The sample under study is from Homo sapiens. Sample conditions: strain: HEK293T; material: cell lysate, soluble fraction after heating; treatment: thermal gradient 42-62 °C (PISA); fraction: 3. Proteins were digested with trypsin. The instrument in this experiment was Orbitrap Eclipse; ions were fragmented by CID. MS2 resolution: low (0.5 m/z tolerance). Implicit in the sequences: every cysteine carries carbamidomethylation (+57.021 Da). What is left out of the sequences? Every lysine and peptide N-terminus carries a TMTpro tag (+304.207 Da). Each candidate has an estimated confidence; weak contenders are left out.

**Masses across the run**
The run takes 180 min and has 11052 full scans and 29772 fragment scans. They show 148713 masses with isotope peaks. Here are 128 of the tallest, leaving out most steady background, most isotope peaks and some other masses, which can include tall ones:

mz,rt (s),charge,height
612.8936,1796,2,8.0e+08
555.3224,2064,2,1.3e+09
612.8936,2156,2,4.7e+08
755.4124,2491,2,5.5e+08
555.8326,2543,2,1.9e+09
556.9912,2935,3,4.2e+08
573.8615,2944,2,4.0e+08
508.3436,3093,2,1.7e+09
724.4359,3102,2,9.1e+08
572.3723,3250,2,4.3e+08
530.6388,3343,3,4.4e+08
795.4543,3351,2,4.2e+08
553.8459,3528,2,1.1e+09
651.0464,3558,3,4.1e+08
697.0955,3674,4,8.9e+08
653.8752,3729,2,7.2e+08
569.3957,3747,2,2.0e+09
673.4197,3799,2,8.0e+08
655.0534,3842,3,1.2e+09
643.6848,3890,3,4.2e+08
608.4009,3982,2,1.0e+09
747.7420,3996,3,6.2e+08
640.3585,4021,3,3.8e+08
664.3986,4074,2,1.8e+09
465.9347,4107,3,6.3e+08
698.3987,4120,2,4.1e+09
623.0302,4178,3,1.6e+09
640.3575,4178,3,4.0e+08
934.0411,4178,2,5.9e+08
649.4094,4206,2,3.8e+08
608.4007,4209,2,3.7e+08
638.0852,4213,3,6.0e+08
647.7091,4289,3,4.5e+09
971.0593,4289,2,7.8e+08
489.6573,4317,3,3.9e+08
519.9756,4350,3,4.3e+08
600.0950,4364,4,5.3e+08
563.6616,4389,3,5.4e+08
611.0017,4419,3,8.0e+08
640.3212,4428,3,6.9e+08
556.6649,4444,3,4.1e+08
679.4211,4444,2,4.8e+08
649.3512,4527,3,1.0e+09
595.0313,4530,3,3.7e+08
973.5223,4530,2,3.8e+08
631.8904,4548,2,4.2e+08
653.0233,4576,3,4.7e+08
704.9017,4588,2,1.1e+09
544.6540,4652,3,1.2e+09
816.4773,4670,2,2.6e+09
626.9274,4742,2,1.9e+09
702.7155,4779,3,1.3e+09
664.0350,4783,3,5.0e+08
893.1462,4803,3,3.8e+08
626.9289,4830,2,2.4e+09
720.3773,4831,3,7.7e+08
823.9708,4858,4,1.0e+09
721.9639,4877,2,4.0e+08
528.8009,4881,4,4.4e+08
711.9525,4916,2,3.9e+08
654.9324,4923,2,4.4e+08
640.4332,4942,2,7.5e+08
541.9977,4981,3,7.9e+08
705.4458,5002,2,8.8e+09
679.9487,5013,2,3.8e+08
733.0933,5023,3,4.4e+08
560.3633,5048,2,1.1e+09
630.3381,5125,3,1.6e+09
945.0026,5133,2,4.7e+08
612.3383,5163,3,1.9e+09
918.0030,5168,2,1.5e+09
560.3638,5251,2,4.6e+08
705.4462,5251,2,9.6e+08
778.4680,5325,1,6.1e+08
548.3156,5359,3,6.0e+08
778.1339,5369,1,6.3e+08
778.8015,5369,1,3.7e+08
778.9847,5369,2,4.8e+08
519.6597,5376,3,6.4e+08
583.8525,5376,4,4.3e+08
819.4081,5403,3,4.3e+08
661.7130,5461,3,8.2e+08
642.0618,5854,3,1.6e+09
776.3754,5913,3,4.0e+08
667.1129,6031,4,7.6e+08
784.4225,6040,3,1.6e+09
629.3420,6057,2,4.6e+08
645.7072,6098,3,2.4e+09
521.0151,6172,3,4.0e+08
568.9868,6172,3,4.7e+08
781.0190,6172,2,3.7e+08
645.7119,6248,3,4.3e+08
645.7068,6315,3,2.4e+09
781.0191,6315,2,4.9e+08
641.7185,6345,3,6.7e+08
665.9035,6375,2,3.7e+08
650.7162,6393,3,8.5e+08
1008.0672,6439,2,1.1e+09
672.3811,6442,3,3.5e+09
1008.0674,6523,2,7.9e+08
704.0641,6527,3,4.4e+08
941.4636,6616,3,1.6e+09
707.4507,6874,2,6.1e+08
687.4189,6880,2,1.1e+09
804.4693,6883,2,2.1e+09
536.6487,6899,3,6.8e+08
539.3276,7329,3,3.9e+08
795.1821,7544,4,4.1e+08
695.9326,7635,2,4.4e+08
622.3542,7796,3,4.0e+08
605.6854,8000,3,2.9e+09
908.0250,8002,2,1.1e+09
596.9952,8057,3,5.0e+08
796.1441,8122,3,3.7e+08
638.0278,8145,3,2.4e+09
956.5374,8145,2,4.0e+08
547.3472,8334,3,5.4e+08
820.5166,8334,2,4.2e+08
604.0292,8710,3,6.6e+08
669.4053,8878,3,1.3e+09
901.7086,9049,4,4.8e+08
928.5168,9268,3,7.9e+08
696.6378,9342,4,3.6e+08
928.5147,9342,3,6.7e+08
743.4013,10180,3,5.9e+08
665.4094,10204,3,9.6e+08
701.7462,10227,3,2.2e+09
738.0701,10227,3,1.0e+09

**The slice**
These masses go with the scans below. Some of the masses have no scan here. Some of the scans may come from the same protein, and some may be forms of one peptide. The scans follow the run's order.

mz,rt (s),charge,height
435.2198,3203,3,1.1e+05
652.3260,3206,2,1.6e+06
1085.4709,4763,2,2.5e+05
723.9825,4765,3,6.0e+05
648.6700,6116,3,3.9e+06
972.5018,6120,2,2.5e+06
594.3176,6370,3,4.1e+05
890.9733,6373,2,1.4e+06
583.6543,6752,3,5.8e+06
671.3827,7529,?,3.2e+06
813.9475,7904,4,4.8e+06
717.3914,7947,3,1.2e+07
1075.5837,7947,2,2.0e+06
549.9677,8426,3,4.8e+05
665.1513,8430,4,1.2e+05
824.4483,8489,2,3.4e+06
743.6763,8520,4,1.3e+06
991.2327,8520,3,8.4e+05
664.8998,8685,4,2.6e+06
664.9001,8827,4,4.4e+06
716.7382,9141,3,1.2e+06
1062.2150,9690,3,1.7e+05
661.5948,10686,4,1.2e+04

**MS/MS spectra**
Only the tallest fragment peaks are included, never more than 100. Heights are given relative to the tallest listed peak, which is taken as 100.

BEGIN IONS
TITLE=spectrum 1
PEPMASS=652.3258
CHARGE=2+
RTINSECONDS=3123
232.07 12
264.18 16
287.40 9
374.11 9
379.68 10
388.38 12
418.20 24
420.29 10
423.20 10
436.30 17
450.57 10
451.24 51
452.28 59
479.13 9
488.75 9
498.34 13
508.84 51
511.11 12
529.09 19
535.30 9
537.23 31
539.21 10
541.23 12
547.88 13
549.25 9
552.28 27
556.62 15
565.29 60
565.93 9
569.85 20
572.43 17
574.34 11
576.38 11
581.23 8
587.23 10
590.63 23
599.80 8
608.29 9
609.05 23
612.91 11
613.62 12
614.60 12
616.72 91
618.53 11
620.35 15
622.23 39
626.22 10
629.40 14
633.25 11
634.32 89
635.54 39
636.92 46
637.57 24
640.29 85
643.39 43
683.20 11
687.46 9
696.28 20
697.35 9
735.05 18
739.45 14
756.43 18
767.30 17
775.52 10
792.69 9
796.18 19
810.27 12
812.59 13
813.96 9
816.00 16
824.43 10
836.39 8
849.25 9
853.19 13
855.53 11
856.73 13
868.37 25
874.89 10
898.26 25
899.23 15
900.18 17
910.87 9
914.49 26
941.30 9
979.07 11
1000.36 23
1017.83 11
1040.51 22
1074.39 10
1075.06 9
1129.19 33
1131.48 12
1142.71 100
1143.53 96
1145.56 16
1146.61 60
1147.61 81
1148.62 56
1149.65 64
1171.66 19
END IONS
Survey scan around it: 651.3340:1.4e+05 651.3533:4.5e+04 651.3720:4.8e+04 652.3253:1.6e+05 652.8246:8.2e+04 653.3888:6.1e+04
Possible peptides: {"MEMAFNTR": "90%"}
Protein: Neurolysin, mitochondrial (NLN, Q9BYT8)
Peak identities: 537.23: y4; 608.29: y5 +A; 868.37: y7 +EM; 436.30: b1 +M; 565.29: b2 +E; 696.28: b3 +M; 767.30: b4 +A; 914.49: b5 +F; 643.39: prec-18^2+; 697.35: b3 isotope

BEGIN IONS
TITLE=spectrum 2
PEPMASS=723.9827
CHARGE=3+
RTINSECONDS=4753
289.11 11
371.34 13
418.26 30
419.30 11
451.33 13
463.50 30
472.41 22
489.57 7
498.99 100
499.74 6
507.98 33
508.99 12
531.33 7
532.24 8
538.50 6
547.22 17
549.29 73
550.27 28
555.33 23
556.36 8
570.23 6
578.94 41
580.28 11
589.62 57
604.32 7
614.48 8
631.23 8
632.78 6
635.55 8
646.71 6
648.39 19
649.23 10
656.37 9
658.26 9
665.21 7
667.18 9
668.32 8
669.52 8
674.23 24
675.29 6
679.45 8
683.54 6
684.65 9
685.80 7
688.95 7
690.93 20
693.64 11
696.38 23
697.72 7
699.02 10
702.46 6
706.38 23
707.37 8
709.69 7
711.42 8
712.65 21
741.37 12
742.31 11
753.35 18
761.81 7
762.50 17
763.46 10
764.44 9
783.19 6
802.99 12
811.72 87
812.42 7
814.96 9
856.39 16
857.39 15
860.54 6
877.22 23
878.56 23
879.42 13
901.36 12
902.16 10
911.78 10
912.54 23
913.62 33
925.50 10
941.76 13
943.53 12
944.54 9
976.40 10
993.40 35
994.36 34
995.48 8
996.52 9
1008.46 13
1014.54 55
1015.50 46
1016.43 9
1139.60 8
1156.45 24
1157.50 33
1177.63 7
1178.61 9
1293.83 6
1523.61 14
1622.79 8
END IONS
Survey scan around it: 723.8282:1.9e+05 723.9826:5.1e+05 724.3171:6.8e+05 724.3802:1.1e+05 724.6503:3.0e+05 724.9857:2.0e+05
Possible peptides: {"SYWDSAYDDDVMENR": "99%"}
Protein: Sorting nexin-17 (SNX17, Q15036)
Peak identities: 289.11: y2 +NR; 418.26: y3 +E; 549.29: y4 +M; 648.39: y5 +V; 993.40: y8 +DDD; 1156.45: y9 +Y; 578.94: y9^2+; 614.48: y10^2+ +A; 658.26: y11^2+ +S; 555.33: b2 +SY; 741.37: b3 +W; 856.39: b4 +D; 943.53: b5 +S; 1014.54: b6 +A; 507.98: b6^2+; 1177.63: b7 +Y; 589.62: b7^2+; 646.71: b8^2+ +D; 761.81: b10^2+ +DD; 811.72: b11^2+ +V; 877.22: b12^2+ +M; 941.76: b13^2+ +E; 531.33: y4-18; 532.24: y4-17; 631.23: y5-17; 976.40: y8-17; 925.50: b5-18; 996.52: b6-18; 580.28: b7-18^2+; 419.30: y3 isotope; 550.27: y4 isotope; 556.36: b2 isotope; 649.23: y5 isotope; 944.54: b5 isotope

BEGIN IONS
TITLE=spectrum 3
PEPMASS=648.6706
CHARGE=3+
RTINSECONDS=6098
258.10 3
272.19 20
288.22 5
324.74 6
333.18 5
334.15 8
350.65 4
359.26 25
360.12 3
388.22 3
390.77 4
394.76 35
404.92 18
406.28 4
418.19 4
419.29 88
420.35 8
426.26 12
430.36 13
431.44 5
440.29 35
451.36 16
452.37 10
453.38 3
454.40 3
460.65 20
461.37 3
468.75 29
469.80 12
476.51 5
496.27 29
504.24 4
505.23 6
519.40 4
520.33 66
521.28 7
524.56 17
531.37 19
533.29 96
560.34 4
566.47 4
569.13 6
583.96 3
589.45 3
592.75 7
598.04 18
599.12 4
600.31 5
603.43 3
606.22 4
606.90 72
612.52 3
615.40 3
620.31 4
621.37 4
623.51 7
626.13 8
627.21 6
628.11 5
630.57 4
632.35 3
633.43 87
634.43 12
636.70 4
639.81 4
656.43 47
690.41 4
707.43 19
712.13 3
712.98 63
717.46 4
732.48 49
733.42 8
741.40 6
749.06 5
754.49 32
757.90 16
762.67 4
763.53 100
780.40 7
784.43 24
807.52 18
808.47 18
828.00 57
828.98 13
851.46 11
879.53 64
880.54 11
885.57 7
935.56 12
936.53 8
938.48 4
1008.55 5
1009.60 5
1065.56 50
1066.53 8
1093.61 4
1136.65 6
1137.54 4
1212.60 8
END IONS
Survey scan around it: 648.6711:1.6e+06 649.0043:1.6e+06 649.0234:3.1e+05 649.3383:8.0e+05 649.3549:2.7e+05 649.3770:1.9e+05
Possible peptides: {"TNQCAGEFVITFPR": "99%"}
Protein: Lysine-specific demethylase 5C (KDM5C, P41229) (or a close relative)
Peak identities: 272.19: y2 +PR; 419.29: y3 +F; 633.43: y5 +IT; 732.48: y6 +V; 879.53: y7 +F; 440.29: y7^2+; 1008.55: y8 +E; 1136.65: y10 +AG; 406.28: b1 +T; 808.47: b4 +NQC; 404.92: b4^2+; 468.75: b6^2+ +AG; 1212.60: b8 +EF; 606.90: b8^2+; 656.43: b9^2+ +V; 763.53: b11^2+ +IT; 615.40: y5-18; 598.04: b8-18^2+; 754.49: b11-18^2+; 828.00: b12-18^2+; 851.46: a5; 496.27: y8-17^2+ or y8-18^2+; 520.33: y4 or b2; 524.56: y9-18^2+ or b7-18^2+; 533.29: y9^2+ or b7^2+; 712.98: y12^2+ or b10^2+; 1065.56: b7 or y9; 420.35: y3 isotope; 634.43: y5 isotope; 733.42: y6 isotope; 880.54: y7 isotope; 1137.54: y10 isotope

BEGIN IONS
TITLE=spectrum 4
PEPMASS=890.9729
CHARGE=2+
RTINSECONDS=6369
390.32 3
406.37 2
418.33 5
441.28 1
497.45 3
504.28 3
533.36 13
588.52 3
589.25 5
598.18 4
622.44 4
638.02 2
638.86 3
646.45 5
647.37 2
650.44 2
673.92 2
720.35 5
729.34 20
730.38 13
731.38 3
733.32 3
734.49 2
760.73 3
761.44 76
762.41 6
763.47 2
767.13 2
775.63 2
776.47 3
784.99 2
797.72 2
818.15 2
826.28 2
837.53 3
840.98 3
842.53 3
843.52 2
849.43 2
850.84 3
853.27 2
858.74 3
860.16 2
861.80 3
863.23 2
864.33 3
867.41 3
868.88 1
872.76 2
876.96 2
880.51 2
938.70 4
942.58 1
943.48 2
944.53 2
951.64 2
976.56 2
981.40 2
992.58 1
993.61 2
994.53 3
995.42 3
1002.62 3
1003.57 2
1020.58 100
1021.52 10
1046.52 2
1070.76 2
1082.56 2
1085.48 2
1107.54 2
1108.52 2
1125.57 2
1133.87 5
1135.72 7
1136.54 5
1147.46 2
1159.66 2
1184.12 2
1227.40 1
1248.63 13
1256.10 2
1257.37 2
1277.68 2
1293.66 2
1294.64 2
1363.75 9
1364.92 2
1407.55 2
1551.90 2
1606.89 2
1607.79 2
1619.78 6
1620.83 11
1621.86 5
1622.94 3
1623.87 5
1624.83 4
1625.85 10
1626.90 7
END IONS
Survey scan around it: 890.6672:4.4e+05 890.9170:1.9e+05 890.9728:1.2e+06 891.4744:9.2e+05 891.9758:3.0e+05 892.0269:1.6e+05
Possible peptides: {"LDIDPSTITW(diox)QR": "85%"}
Protein: Monofunctional C1-tetrahydrofolate synthase, mitochondrial (MTHFD1L, Q6UB35)
Peak identities: 622.44: y4; 1020.58: y8; 1135.72: y9 +D; 1248.63: y10 +I; 1363.75: y11 +D; 418.33: b1 +L; 533.36: b2 +D; 646.45: b3 +I; 761.44: b4 +D; 1046.52: b7 +PST; 1159.66: b8 +I; 1606.89: b11 +TW(diox)Q; 504.28: y3-17; 1002.62: y8-18; 390.32: a1; 647.37: b3 isotope; 762.41: b4 isotope; 1021.52: y8 isotope; 1136.54: y9 isotope; 1364.92: y11 isotope; 1607.79: b11 isotope

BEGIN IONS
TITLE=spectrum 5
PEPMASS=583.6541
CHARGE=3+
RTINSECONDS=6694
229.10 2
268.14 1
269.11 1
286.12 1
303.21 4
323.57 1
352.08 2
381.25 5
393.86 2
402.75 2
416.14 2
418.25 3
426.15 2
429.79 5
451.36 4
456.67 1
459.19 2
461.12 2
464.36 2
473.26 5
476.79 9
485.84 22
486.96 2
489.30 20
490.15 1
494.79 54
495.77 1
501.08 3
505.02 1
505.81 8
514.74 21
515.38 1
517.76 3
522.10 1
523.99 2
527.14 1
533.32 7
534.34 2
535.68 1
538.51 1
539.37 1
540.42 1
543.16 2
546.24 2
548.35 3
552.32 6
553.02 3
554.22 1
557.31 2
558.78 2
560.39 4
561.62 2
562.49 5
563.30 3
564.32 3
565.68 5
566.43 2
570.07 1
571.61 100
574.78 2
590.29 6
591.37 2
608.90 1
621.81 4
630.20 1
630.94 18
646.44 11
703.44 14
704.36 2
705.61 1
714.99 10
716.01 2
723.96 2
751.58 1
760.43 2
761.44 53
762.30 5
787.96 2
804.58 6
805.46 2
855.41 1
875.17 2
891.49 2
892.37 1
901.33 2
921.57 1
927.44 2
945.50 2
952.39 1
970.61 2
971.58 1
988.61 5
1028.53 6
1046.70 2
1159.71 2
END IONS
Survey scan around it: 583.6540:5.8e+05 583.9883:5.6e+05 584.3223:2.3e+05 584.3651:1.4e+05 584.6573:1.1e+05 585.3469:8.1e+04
Against scan 4, this peptide measures about 31.99 Da lighter. Shared peaks include scan 4's b1, b2, b3 and b4. Shifted by that mass: that scan's y4 to 590.29, y8 to 988.61.
Possible peptides: {"LDIDPSTITWQR": "99%"}
Protein: Monofunctional C1-tetrahydrofolate synthase, mitochondrial (MTHFD1L, Q6UB35)
Peak identities: 303.21: y2 +QR; 489.30: y3 +W; 590.29: y4 +T; 703.44: y5 +I; 804.58: y6 +T; 988.61: y8 +PS; 494.79: y8^2+; 552.32: y9^2+ +D; 418.25: b1 +L; 533.32: b2 +D; 646.44: b3 +I; 761.44: b4 +D; 945.50: b6 +PS; 473.26: b6^2+; 523.99: b7^2+ +T; 630.94: b9^2+ +IT; 723.96: b10^2+ +W; 485.84: y8-18^2+; 514.74: b7-18^2+; 571.61: b8-18^2+; 714.99: b10-18^2+; 490.15: y3 isotope; 534.34: b2 isotope; 591.37: y4 isotope; 704.36: y5 isotope; 762.30: b4 isotope; 805.46: y6 isotope

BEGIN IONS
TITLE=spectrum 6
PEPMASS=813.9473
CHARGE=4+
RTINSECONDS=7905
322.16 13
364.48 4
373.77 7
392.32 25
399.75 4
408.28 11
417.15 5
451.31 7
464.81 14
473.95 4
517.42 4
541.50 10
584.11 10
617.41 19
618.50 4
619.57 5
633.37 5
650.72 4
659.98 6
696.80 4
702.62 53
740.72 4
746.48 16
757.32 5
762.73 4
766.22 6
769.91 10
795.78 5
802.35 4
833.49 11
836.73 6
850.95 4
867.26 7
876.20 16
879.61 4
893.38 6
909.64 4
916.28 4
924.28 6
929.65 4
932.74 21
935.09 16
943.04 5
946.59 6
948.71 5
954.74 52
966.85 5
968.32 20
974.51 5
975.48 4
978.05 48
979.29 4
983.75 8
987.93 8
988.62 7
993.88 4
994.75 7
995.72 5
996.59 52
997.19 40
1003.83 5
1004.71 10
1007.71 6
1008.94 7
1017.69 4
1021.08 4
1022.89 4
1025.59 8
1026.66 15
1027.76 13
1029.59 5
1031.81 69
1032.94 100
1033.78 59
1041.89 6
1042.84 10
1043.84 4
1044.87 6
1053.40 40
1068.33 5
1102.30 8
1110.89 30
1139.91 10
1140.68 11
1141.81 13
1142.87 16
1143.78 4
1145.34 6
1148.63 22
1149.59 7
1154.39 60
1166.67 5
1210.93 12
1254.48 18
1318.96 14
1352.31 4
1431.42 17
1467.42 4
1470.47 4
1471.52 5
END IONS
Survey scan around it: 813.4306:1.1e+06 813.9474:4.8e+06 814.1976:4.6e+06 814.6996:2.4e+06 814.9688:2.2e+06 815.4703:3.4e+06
Possible peptides: {"SPQESLSDLGAIESLRVPGKEEFR": "99%"}
Protein: Syndetin (VPS50, Q96JG6)
Peak identities: 322.16: y2 +FR; 451.31: y3 +E; 1166.67: y7; 584.11: y7^2+; 876.20: y12^2+; 932.74: y13^2+ +I; 968.32: y14^2+ +A; 996.59: y15^2+ +G; 1053.40: y16^2+ +L; 702.62: y16^3+; 1110.89: y17^2+ +D; 1154.39: y18^2+ +S; 769.91: y18^3+; 1210.93: y19^2+ +L; 1254.48: y20^2+ +S; 1318.96: y21^2+ +E; 1431.42: y23^2+ +PQ; 954.74: y23^3+; 392.32: b1 +S; 617.41: b3 +PQ; 746.48: b4 +E; 833.49: b5 +S; 946.59: b6 +L; 1148.63: b8 +SD; 935.09: b21^3+; 978.05: b22^3+ +E; 618.50: b3 isotope; 1149.59: b8 isotope

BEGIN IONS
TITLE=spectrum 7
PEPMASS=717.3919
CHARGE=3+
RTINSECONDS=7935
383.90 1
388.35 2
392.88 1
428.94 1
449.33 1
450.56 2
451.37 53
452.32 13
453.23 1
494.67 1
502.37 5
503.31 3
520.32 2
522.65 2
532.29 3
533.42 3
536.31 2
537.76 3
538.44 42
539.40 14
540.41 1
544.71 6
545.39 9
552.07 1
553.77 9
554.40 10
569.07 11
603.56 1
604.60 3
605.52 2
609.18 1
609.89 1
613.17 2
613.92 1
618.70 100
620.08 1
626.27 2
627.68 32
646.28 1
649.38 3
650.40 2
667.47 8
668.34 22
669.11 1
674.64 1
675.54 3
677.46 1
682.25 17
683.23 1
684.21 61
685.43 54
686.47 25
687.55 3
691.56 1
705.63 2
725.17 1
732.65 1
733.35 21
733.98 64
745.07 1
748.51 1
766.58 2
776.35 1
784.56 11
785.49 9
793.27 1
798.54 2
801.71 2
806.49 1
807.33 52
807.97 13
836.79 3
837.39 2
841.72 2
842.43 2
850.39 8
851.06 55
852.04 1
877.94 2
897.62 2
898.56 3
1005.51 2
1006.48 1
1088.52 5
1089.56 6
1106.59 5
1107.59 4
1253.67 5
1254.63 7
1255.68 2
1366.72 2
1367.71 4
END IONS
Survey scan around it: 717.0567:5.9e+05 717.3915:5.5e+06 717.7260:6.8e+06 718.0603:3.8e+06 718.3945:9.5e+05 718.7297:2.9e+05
Possible peptides: {"NLNEDDTFLVFSK": "99%"}
Protein: Neurolysin, mitochondrial (NLN, Q9BYT8)
Peak identities: 451.37: y1 +K; 538.44: y2 +S; 784.56: y4 +VF; 897.62: y5 +L; 532.29: b2 +NL; 1005.51: b6; 1106.59: b7 +T; 553.77: b7^2+; 1253.67: b8 +F; 627.68: b8^2+; 684.21: b9^2+ +L; 733.35: b10^2+ +V; 807.33: b11^2+ +F; 850.39: b12^2+ +S; 667.47: y3-18; 668.34: y3-17; 1088.52: b7-18; 1089.56: b7-17; 618.70: b8-18^2+ or a3; 452.32: y1 isotope; 539.40: y2 isotope; 1006.48: b6 isotope; 1107.59: b7 isotope

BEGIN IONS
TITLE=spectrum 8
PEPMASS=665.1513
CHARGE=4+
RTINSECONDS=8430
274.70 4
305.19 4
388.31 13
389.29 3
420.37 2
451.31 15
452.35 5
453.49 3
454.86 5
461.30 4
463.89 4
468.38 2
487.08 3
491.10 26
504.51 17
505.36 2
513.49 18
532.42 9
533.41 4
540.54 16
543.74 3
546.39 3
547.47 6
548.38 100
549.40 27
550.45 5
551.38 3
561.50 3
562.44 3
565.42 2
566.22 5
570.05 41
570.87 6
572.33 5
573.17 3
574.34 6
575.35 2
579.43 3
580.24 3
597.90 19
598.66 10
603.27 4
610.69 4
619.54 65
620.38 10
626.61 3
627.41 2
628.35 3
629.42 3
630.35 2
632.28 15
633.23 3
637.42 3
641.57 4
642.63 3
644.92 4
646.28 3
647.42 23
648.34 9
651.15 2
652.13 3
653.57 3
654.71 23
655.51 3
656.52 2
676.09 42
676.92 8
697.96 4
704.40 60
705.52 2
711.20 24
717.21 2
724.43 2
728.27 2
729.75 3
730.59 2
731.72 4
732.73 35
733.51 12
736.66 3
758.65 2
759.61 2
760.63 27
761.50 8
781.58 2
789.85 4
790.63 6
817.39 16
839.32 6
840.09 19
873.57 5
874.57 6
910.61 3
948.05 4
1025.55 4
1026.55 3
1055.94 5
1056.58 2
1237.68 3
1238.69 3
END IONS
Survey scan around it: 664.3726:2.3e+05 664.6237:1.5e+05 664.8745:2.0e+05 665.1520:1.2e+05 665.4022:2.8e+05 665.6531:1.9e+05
Possible peptides: {"YCPNSVLVIIDVKPK": "99%"}
Protein: 26S proteasome non-ATPase regulatory subunit 7 (PSMD7, P51665)
Peak identities: 451.31: y1 +K; 548.38: y2 +P; 491.10: y3^2+ +K; 540.54: y4^2+ +V; 597.90: y5^2+ +D; 654.71: y6^2+ +I; 711.20: y7^2+ +I; 760.63: y8^2+ +V; 817.39: y9^2+ +L; 628.35: b2 +YC; 1025.55: b6; 513.49: b6^2+; 570.05: b7^2+ +L; 1237.68: b8 +V; 619.54: b8^2+; 676.09: b9^2+ +I; 732.73: b10^2+ +I; 452.35: y1 isotope; 549.40: y2 isotope; 1026.55: b6 isotope

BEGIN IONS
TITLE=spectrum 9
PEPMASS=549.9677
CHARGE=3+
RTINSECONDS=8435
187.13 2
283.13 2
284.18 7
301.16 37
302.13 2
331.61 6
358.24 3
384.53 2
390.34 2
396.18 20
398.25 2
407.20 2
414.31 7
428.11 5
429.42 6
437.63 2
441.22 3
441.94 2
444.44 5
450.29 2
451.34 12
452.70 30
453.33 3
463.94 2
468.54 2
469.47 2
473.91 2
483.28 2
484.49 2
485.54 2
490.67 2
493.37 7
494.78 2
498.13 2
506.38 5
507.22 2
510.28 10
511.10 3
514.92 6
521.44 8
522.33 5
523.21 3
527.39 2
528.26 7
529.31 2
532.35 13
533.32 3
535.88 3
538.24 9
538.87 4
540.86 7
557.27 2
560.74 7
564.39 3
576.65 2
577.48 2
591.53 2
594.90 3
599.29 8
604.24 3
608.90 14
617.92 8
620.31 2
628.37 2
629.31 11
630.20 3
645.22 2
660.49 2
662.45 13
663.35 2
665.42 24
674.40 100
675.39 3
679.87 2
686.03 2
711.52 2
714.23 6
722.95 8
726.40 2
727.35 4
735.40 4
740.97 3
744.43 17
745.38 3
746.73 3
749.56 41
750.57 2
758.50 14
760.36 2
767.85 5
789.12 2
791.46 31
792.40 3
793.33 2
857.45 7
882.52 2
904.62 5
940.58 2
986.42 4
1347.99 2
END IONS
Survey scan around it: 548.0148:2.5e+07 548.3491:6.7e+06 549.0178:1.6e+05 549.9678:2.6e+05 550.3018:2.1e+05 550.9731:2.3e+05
Possible peptides: {"PFLELDTNLPAN": "99%"}
Protein: D-dopachrome decarboxylase (DDT, P30046) (or a close relative)
Peak identities: 301.16: y3 +PAN; 414.31: y4 +L; 528.26: y5 +N; 629.31: y6 +T; 744.43: y7 +D; 857.45: y8 +L; 986.42: y9 +E; 662.45: b3 +PFL; 791.46: b4 +E; 904.62: b5 +L; 452.70: b5^2+; 617.92: b8^2+ +DTN; 674.40: b9^2+ +L; 722.95: b10^2+ +P; 758.50: b11^2+ +A; 284.18: y3-17; 727.35: y7-17; 532.35: b2-17; 608.90: b8-18^2+; 665.42: b9-18^2+; 749.56: b11-18^2+; 521.44: a2; 396.18: y4-18 or b4^2+; 510.28: b6^2+ or y5-18; 529.31: y5 isotope; 533.32: b2-17 isotope; 630.20: y6 isotope; 663.35: b3 isotope; 745.38: y7 isotope; 792.40: b4 isotope

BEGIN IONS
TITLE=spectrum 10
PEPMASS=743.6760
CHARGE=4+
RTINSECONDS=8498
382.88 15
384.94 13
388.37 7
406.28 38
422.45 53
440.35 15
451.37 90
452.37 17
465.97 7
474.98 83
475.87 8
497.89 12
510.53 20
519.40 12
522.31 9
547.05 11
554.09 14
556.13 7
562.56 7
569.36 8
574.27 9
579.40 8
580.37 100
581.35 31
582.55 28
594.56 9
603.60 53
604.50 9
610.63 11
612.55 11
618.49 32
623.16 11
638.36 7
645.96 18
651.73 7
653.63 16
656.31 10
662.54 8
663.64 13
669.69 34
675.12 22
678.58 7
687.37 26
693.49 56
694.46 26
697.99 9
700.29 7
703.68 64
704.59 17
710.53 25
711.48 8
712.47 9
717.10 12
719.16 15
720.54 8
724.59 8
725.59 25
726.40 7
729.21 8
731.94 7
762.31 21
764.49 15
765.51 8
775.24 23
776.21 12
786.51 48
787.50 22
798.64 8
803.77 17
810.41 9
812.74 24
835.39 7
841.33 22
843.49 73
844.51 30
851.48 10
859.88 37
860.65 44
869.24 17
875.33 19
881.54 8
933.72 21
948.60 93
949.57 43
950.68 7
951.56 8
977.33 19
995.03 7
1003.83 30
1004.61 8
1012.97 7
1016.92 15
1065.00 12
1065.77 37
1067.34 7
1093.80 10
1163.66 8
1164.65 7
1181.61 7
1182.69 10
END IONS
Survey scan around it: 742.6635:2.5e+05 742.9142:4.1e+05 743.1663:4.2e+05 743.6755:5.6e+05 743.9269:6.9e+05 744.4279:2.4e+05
Possible peptides: {"TPPSVGPPSVTVVTLESAPSALEK": "99%"}
Protein: Msx2-interacting protein (SPEN, Q96T58)
Peak identities: 451.37: y1 +K; 580.37: y2 +E; 693.49: y3 +L; 764.49: y4 +A; 382.88: y4^2+; 851.48: y5 +S; 948.60: y6 +P; 474.98: y6^2+; 618.49: y9^2+ +ESA; 725.59: y11^2+ +TL; 775.24: y12^2+ +V; 1093.80: y19^2+; 406.28: b1 +T; 687.37: b4 +PPS; 786.51: b5 +V; 843.49: b6 +G; 712.47: b12^2+; 812.74: b14^2+ +VT; 869.24: b15^2+ +L; 933.72: b16^2+ +E; 977.33: b17^2+ +S; 703.68: b12-18^2+; 452.37: y1 isotope; 581.35: y2 isotope; 694.46: y3 isotope; 765.51: y4 isotope; 787.50: b5 isotope; 844.51: b6 isotope; 949.57: y6 isotope

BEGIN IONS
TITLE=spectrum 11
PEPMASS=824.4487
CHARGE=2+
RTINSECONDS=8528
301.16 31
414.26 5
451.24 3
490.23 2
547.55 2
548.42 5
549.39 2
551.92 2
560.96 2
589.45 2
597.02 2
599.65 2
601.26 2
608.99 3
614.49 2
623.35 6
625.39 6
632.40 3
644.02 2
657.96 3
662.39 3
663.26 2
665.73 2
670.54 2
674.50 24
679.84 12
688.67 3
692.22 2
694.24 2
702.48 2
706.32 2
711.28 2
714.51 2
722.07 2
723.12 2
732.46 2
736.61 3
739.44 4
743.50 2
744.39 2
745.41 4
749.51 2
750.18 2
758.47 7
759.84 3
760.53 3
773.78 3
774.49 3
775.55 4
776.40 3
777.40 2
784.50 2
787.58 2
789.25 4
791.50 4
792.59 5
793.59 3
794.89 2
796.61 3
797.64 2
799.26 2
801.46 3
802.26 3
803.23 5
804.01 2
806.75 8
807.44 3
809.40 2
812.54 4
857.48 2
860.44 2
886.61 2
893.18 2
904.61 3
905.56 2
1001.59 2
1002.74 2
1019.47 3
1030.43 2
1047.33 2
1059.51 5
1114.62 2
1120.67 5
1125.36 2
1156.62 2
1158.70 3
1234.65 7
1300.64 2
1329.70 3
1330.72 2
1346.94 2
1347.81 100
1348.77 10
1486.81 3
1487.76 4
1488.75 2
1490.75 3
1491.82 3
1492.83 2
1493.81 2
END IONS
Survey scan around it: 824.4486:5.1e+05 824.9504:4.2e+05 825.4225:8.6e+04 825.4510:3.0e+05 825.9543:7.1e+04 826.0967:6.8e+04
The same neutral mass as scan 9, at another charge, but 2 min later. The peaks in common include that scan's b3, b4, b5, y3, y4, y7 and y8.
Possible peptides: {"PFLELDTNLPAN": "99%"}
Protein: D-dopachrome decarboxylase (DDT, P30046) (or a close relative)
Peak identities: 301.16: y3 +PAN; 414.26: y4 +L; 744.39: y7 +DTN; 857.48: y8 +L; 662.39: b3 +PFL; 791.50: b4 +E; 904.61: b5 +L; 1120.67: b7 +DT; 1234.65: b8 +N; 1347.81: b9 +L; 1329.70: b9-18; 905.56: b5 isotope; 1348.77: b9 isotope

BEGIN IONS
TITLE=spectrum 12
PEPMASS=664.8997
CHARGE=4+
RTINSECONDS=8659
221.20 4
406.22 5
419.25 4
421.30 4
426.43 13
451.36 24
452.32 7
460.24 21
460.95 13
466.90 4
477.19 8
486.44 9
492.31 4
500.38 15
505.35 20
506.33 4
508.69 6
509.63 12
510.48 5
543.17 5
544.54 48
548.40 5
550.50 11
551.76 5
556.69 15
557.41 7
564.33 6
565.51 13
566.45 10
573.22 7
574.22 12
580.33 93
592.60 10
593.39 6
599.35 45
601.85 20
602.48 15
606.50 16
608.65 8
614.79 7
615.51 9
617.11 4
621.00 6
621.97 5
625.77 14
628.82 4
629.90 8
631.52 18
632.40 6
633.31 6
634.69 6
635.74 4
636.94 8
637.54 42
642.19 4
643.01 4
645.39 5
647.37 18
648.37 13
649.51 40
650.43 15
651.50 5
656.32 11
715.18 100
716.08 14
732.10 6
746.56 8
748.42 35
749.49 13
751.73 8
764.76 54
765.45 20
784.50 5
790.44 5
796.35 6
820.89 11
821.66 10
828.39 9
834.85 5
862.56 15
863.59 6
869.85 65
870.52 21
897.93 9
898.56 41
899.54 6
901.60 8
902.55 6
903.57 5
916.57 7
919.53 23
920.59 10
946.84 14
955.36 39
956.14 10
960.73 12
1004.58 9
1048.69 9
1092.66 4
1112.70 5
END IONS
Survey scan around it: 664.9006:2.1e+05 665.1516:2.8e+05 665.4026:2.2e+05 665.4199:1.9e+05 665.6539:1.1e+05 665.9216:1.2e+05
Possible peptides: {"TVSGVNGPLVILDHVKFPR": "99%"}
Protein: V-type proton ATPase subunit B, brain isoform (ATP6V1B2, P21281)
Peak identities: 419.25: y3 +FPR; 426.43: y4^2+ +K; 544.54: y6^2+ +HV; 601.85: y7^2+ +D; 715.18: y9^2+ +IL; 764.76: y10^2+ +V; 820.89: y11^2+ +L; 869.85: y12^2+ +P; 580.33: y12^3+; 897.93: y13^2+ +G; 599.35: y13^3+; 955.36: y14^2+ +N; 1004.58: y15^2+ +V; 406.22: b1 +T; 505.35: b2 +V; 649.51: b4 +SG; 748.42: b5 +V; 862.56: b6 +N; 919.53: b7 +G; 565.51: b9^2+ +PL; 901.60: b7-18; 564.33: a3; 506.33: b2 isotope; 650.43: b4 isotope; 749.49: b5 isotope; 863.59: b6 isotope; 920.59: b7 isotope

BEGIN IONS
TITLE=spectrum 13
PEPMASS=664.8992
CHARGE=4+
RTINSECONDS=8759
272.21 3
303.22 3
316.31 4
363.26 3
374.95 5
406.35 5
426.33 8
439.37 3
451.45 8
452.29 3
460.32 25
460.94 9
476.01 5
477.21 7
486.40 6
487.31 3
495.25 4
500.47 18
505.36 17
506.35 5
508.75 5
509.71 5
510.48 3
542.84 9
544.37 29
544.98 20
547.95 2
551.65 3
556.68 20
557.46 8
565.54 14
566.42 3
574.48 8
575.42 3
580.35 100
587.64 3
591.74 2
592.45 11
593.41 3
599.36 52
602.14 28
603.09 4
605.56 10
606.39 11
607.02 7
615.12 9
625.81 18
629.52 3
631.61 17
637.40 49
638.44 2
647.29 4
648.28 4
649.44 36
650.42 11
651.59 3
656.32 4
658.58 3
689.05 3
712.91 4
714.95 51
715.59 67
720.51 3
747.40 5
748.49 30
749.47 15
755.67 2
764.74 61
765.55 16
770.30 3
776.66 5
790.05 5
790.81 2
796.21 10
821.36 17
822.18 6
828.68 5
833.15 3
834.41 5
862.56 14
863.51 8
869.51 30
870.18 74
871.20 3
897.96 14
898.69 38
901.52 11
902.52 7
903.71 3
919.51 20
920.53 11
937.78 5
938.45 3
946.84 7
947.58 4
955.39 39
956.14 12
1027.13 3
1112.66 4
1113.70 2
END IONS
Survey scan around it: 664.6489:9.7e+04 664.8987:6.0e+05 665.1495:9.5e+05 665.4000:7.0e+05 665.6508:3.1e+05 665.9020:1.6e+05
The same precursor as scan 12, but 2 min later. The peaks in common include that scan's y9^2+, y10^2+, y11^2+, y12^2+, y12^3+, y13^2+, y13^3+ and y14^2+.
Possible peptides: {"TVSGVNGPLVILDHVKFPR": "99%"}
Protein: V-type proton ATPase subunit B, brain isoform (ATP6V1B2, P21281)
Peak identities: 272.21: y2 +PR; 544.37: y6^2+; 602.14: y7^2+ +D; 714.95: y9^2+ +IL; 764.74: y10^2+ +V; 821.36: y11^2+ +L; 869.51: y12^2+ +P; 580.35: y12^3+; 897.96: y13^2+ +G; 599.36: y13^3+; 955.39: y14^2+ +N; 637.40: y14^3+; 406.35: b1 +T; 505.36: b2 +V; 592.45: b3 +S; 649.44: b4 +G; 748.49: b5 +V; 862.56: b6 +N; 919.51: b7 +G; 565.54: b9^2+ +PL; 615.12: b10^2+ +V; 796.21: b17^3+; 901.52: b7-18; 506.35: b2 isotope; 593.41: b3 isotope; 650.42: b4 isotope; 749.47: b5 isotope; 863.51: b6 isotope; 920.53: b7 isotope

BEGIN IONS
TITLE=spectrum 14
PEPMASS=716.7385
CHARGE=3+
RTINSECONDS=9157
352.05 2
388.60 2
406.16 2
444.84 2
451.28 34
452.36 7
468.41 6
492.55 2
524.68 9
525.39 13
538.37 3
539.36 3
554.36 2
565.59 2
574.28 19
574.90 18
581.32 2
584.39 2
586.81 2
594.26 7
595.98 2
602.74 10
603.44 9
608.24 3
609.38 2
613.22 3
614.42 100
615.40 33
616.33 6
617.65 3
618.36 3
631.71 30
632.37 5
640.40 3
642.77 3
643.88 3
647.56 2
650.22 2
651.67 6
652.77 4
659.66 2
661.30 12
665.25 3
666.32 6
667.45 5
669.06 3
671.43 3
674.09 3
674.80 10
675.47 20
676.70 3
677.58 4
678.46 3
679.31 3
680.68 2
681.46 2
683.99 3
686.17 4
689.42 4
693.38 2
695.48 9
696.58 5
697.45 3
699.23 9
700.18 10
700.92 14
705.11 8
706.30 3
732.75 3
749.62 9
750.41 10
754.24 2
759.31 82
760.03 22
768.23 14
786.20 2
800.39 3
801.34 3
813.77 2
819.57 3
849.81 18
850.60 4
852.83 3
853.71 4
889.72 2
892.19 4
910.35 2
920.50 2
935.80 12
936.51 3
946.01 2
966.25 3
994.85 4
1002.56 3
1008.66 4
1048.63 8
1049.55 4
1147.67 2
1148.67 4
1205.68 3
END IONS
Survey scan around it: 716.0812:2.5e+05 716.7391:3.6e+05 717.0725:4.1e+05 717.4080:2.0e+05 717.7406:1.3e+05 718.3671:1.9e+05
Possible peptides: {"VDMVWIVGGSSVYK": "99%"}
Protein: Dihydrofolate reductase (DHFR, P00374)
Peak identities: 451.28: y1 +K; 614.42: y2 +Y; 750.41: y11^2+; 749.62: b4; 1048.63: b6 +WI; 1147.67: b7 +V; 574.28: b7^2+; 602.74: b8^2+ +G; 631.71: b9^2+ +G; 674.80: b10^2+ +S; 768.23: b12^2+ +SV; 849.81: b13^2+ +Y; 695.48: y3-18; 759.31: b12-18^2+; 452.36: y1 isotope; 615.40: y2 isotope; 696.58: y3-18 isotope; 1049.55: b6 isotope

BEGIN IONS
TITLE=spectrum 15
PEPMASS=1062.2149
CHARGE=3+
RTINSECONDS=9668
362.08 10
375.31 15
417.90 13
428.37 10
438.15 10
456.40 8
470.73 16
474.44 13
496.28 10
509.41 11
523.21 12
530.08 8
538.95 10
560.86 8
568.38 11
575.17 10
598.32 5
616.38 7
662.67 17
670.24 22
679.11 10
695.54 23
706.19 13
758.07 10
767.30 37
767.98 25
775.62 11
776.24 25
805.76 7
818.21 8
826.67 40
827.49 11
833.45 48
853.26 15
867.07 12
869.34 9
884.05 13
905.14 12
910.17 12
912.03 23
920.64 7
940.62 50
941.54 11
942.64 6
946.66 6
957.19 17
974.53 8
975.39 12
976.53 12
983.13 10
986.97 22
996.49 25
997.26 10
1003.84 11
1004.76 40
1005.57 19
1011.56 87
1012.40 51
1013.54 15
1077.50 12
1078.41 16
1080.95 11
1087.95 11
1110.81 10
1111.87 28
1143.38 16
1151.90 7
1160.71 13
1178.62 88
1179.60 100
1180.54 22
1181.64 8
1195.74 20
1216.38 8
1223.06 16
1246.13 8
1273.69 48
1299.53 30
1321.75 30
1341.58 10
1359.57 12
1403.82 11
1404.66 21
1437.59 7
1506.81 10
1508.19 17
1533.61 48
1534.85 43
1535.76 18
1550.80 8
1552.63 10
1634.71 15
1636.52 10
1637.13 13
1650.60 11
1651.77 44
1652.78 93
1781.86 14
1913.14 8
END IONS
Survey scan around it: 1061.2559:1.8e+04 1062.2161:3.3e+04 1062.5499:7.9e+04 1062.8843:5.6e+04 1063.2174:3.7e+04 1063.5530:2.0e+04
Possible peptides: {"IDQGDLMTPQFTPYYVAPQVLEAQR": "99%"}
Protein: MAP kinase-activated protein kinase 5 (MAPKAPK5, Q8IW41)
Peak identities: 616.38: y5; 940.62: y8 +PQV; 470.73: y8^2+; 1011.56: y9 +A; 1273.69: y11 +YV; 767.30: y13^2+ +PY; 818.21: y14^2+ +T; 1781.86: y15 +F; 833.45: b5; 1077.50: b7 +LM; 1178.62: b8 +T; 1403.82: b10 +PQ; 1550.80: b11 +F; 1651.77: b12 +T; 826.67: b12^2+; 598.32: y5-18; 1533.61: y13 or b11-17; 941.54: y8 isotope; 1012.40: y9 isotope

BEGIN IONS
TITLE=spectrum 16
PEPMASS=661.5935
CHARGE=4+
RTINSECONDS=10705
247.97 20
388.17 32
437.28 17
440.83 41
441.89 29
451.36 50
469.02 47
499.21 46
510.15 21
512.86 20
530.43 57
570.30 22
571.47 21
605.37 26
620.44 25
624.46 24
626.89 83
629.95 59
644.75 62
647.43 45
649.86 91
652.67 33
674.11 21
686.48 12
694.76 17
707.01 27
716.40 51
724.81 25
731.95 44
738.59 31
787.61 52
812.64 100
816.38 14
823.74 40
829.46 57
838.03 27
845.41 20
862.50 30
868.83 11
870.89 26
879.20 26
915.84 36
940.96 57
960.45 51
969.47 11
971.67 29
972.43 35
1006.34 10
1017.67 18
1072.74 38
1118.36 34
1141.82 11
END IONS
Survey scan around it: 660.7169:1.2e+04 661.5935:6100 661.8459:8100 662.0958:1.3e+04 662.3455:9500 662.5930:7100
Possible peptides: no peptide assigned

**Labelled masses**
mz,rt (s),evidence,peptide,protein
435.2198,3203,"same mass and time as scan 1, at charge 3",MEMAFNTR,NLN
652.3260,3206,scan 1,MEMAFNTR,NLN
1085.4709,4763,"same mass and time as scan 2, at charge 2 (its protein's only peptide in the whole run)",SYWDSAYDDDVMENR,SNX17 (rests on one peptide)
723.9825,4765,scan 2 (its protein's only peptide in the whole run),SYWDSAYDDDVMENR,SNX17 (rests on one peptide)
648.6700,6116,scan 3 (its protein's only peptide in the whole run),TNQCAGEFVITFPR,KDM5C (or a close relative) (rests on one peptide)
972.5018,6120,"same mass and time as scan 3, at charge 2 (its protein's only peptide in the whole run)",TNQCAGEFVITFPR,KDM5C (or a close relative) (rests on one peptide)
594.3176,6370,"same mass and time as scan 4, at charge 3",LDIDPSTITW(diox)QR,MTHFD1L
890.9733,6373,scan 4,LDIDPSTITW(diox)QR,MTHFD1L
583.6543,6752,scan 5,LDIDPSTITWQR,MTHFD1L
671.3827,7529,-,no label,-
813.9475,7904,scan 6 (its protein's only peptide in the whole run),SPQESLSDLGAIESLRVPGKEEFR,VPS50 (rests on one peptide)
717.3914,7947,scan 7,NLNEDDTFLVFSK,NLN
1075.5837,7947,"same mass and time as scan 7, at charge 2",NLNEDDTFLVFSK,NLN
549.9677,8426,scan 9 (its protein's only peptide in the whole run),PFLELDTNLPAN,DDT (or a close relative) (rests on one peptide)
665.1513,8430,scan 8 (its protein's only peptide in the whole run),YCPNSVLVIIDVKPK,PSMD7 (rests on one peptide)
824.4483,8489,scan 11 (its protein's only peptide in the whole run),PFLELDTNLPAN,DDT (or a close relative) (rests on one peptide)
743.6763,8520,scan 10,TPPSVGPPSVTVVTLESAPSALEK,SPEN
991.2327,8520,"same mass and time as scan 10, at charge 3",TPPSVGPPSVTVVTLESAPSALEK,SPEN
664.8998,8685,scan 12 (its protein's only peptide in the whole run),TVSGVNGPLVILDHVKFPR,ATP6V1B2 (rests on one peptide)
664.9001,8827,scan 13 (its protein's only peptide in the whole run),TVSGVNGPLVILDHVKFPR,ATP6V1B2 (rests on one peptide)
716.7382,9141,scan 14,VDMVWIVGGSSVYK,DHFR
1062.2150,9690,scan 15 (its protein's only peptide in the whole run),IDQGDLMTPQFTPYYVAPQVLEAQR,MAPKAPK5 (rests on one peptide)
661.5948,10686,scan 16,no label,-

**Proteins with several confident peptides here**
- Scans 1 and 7: 2 peptides of Neurolysin, mitochondrial (NLN, Q9BYT8). These scans cover residues 205-217 and 264-271 of its 704 residues.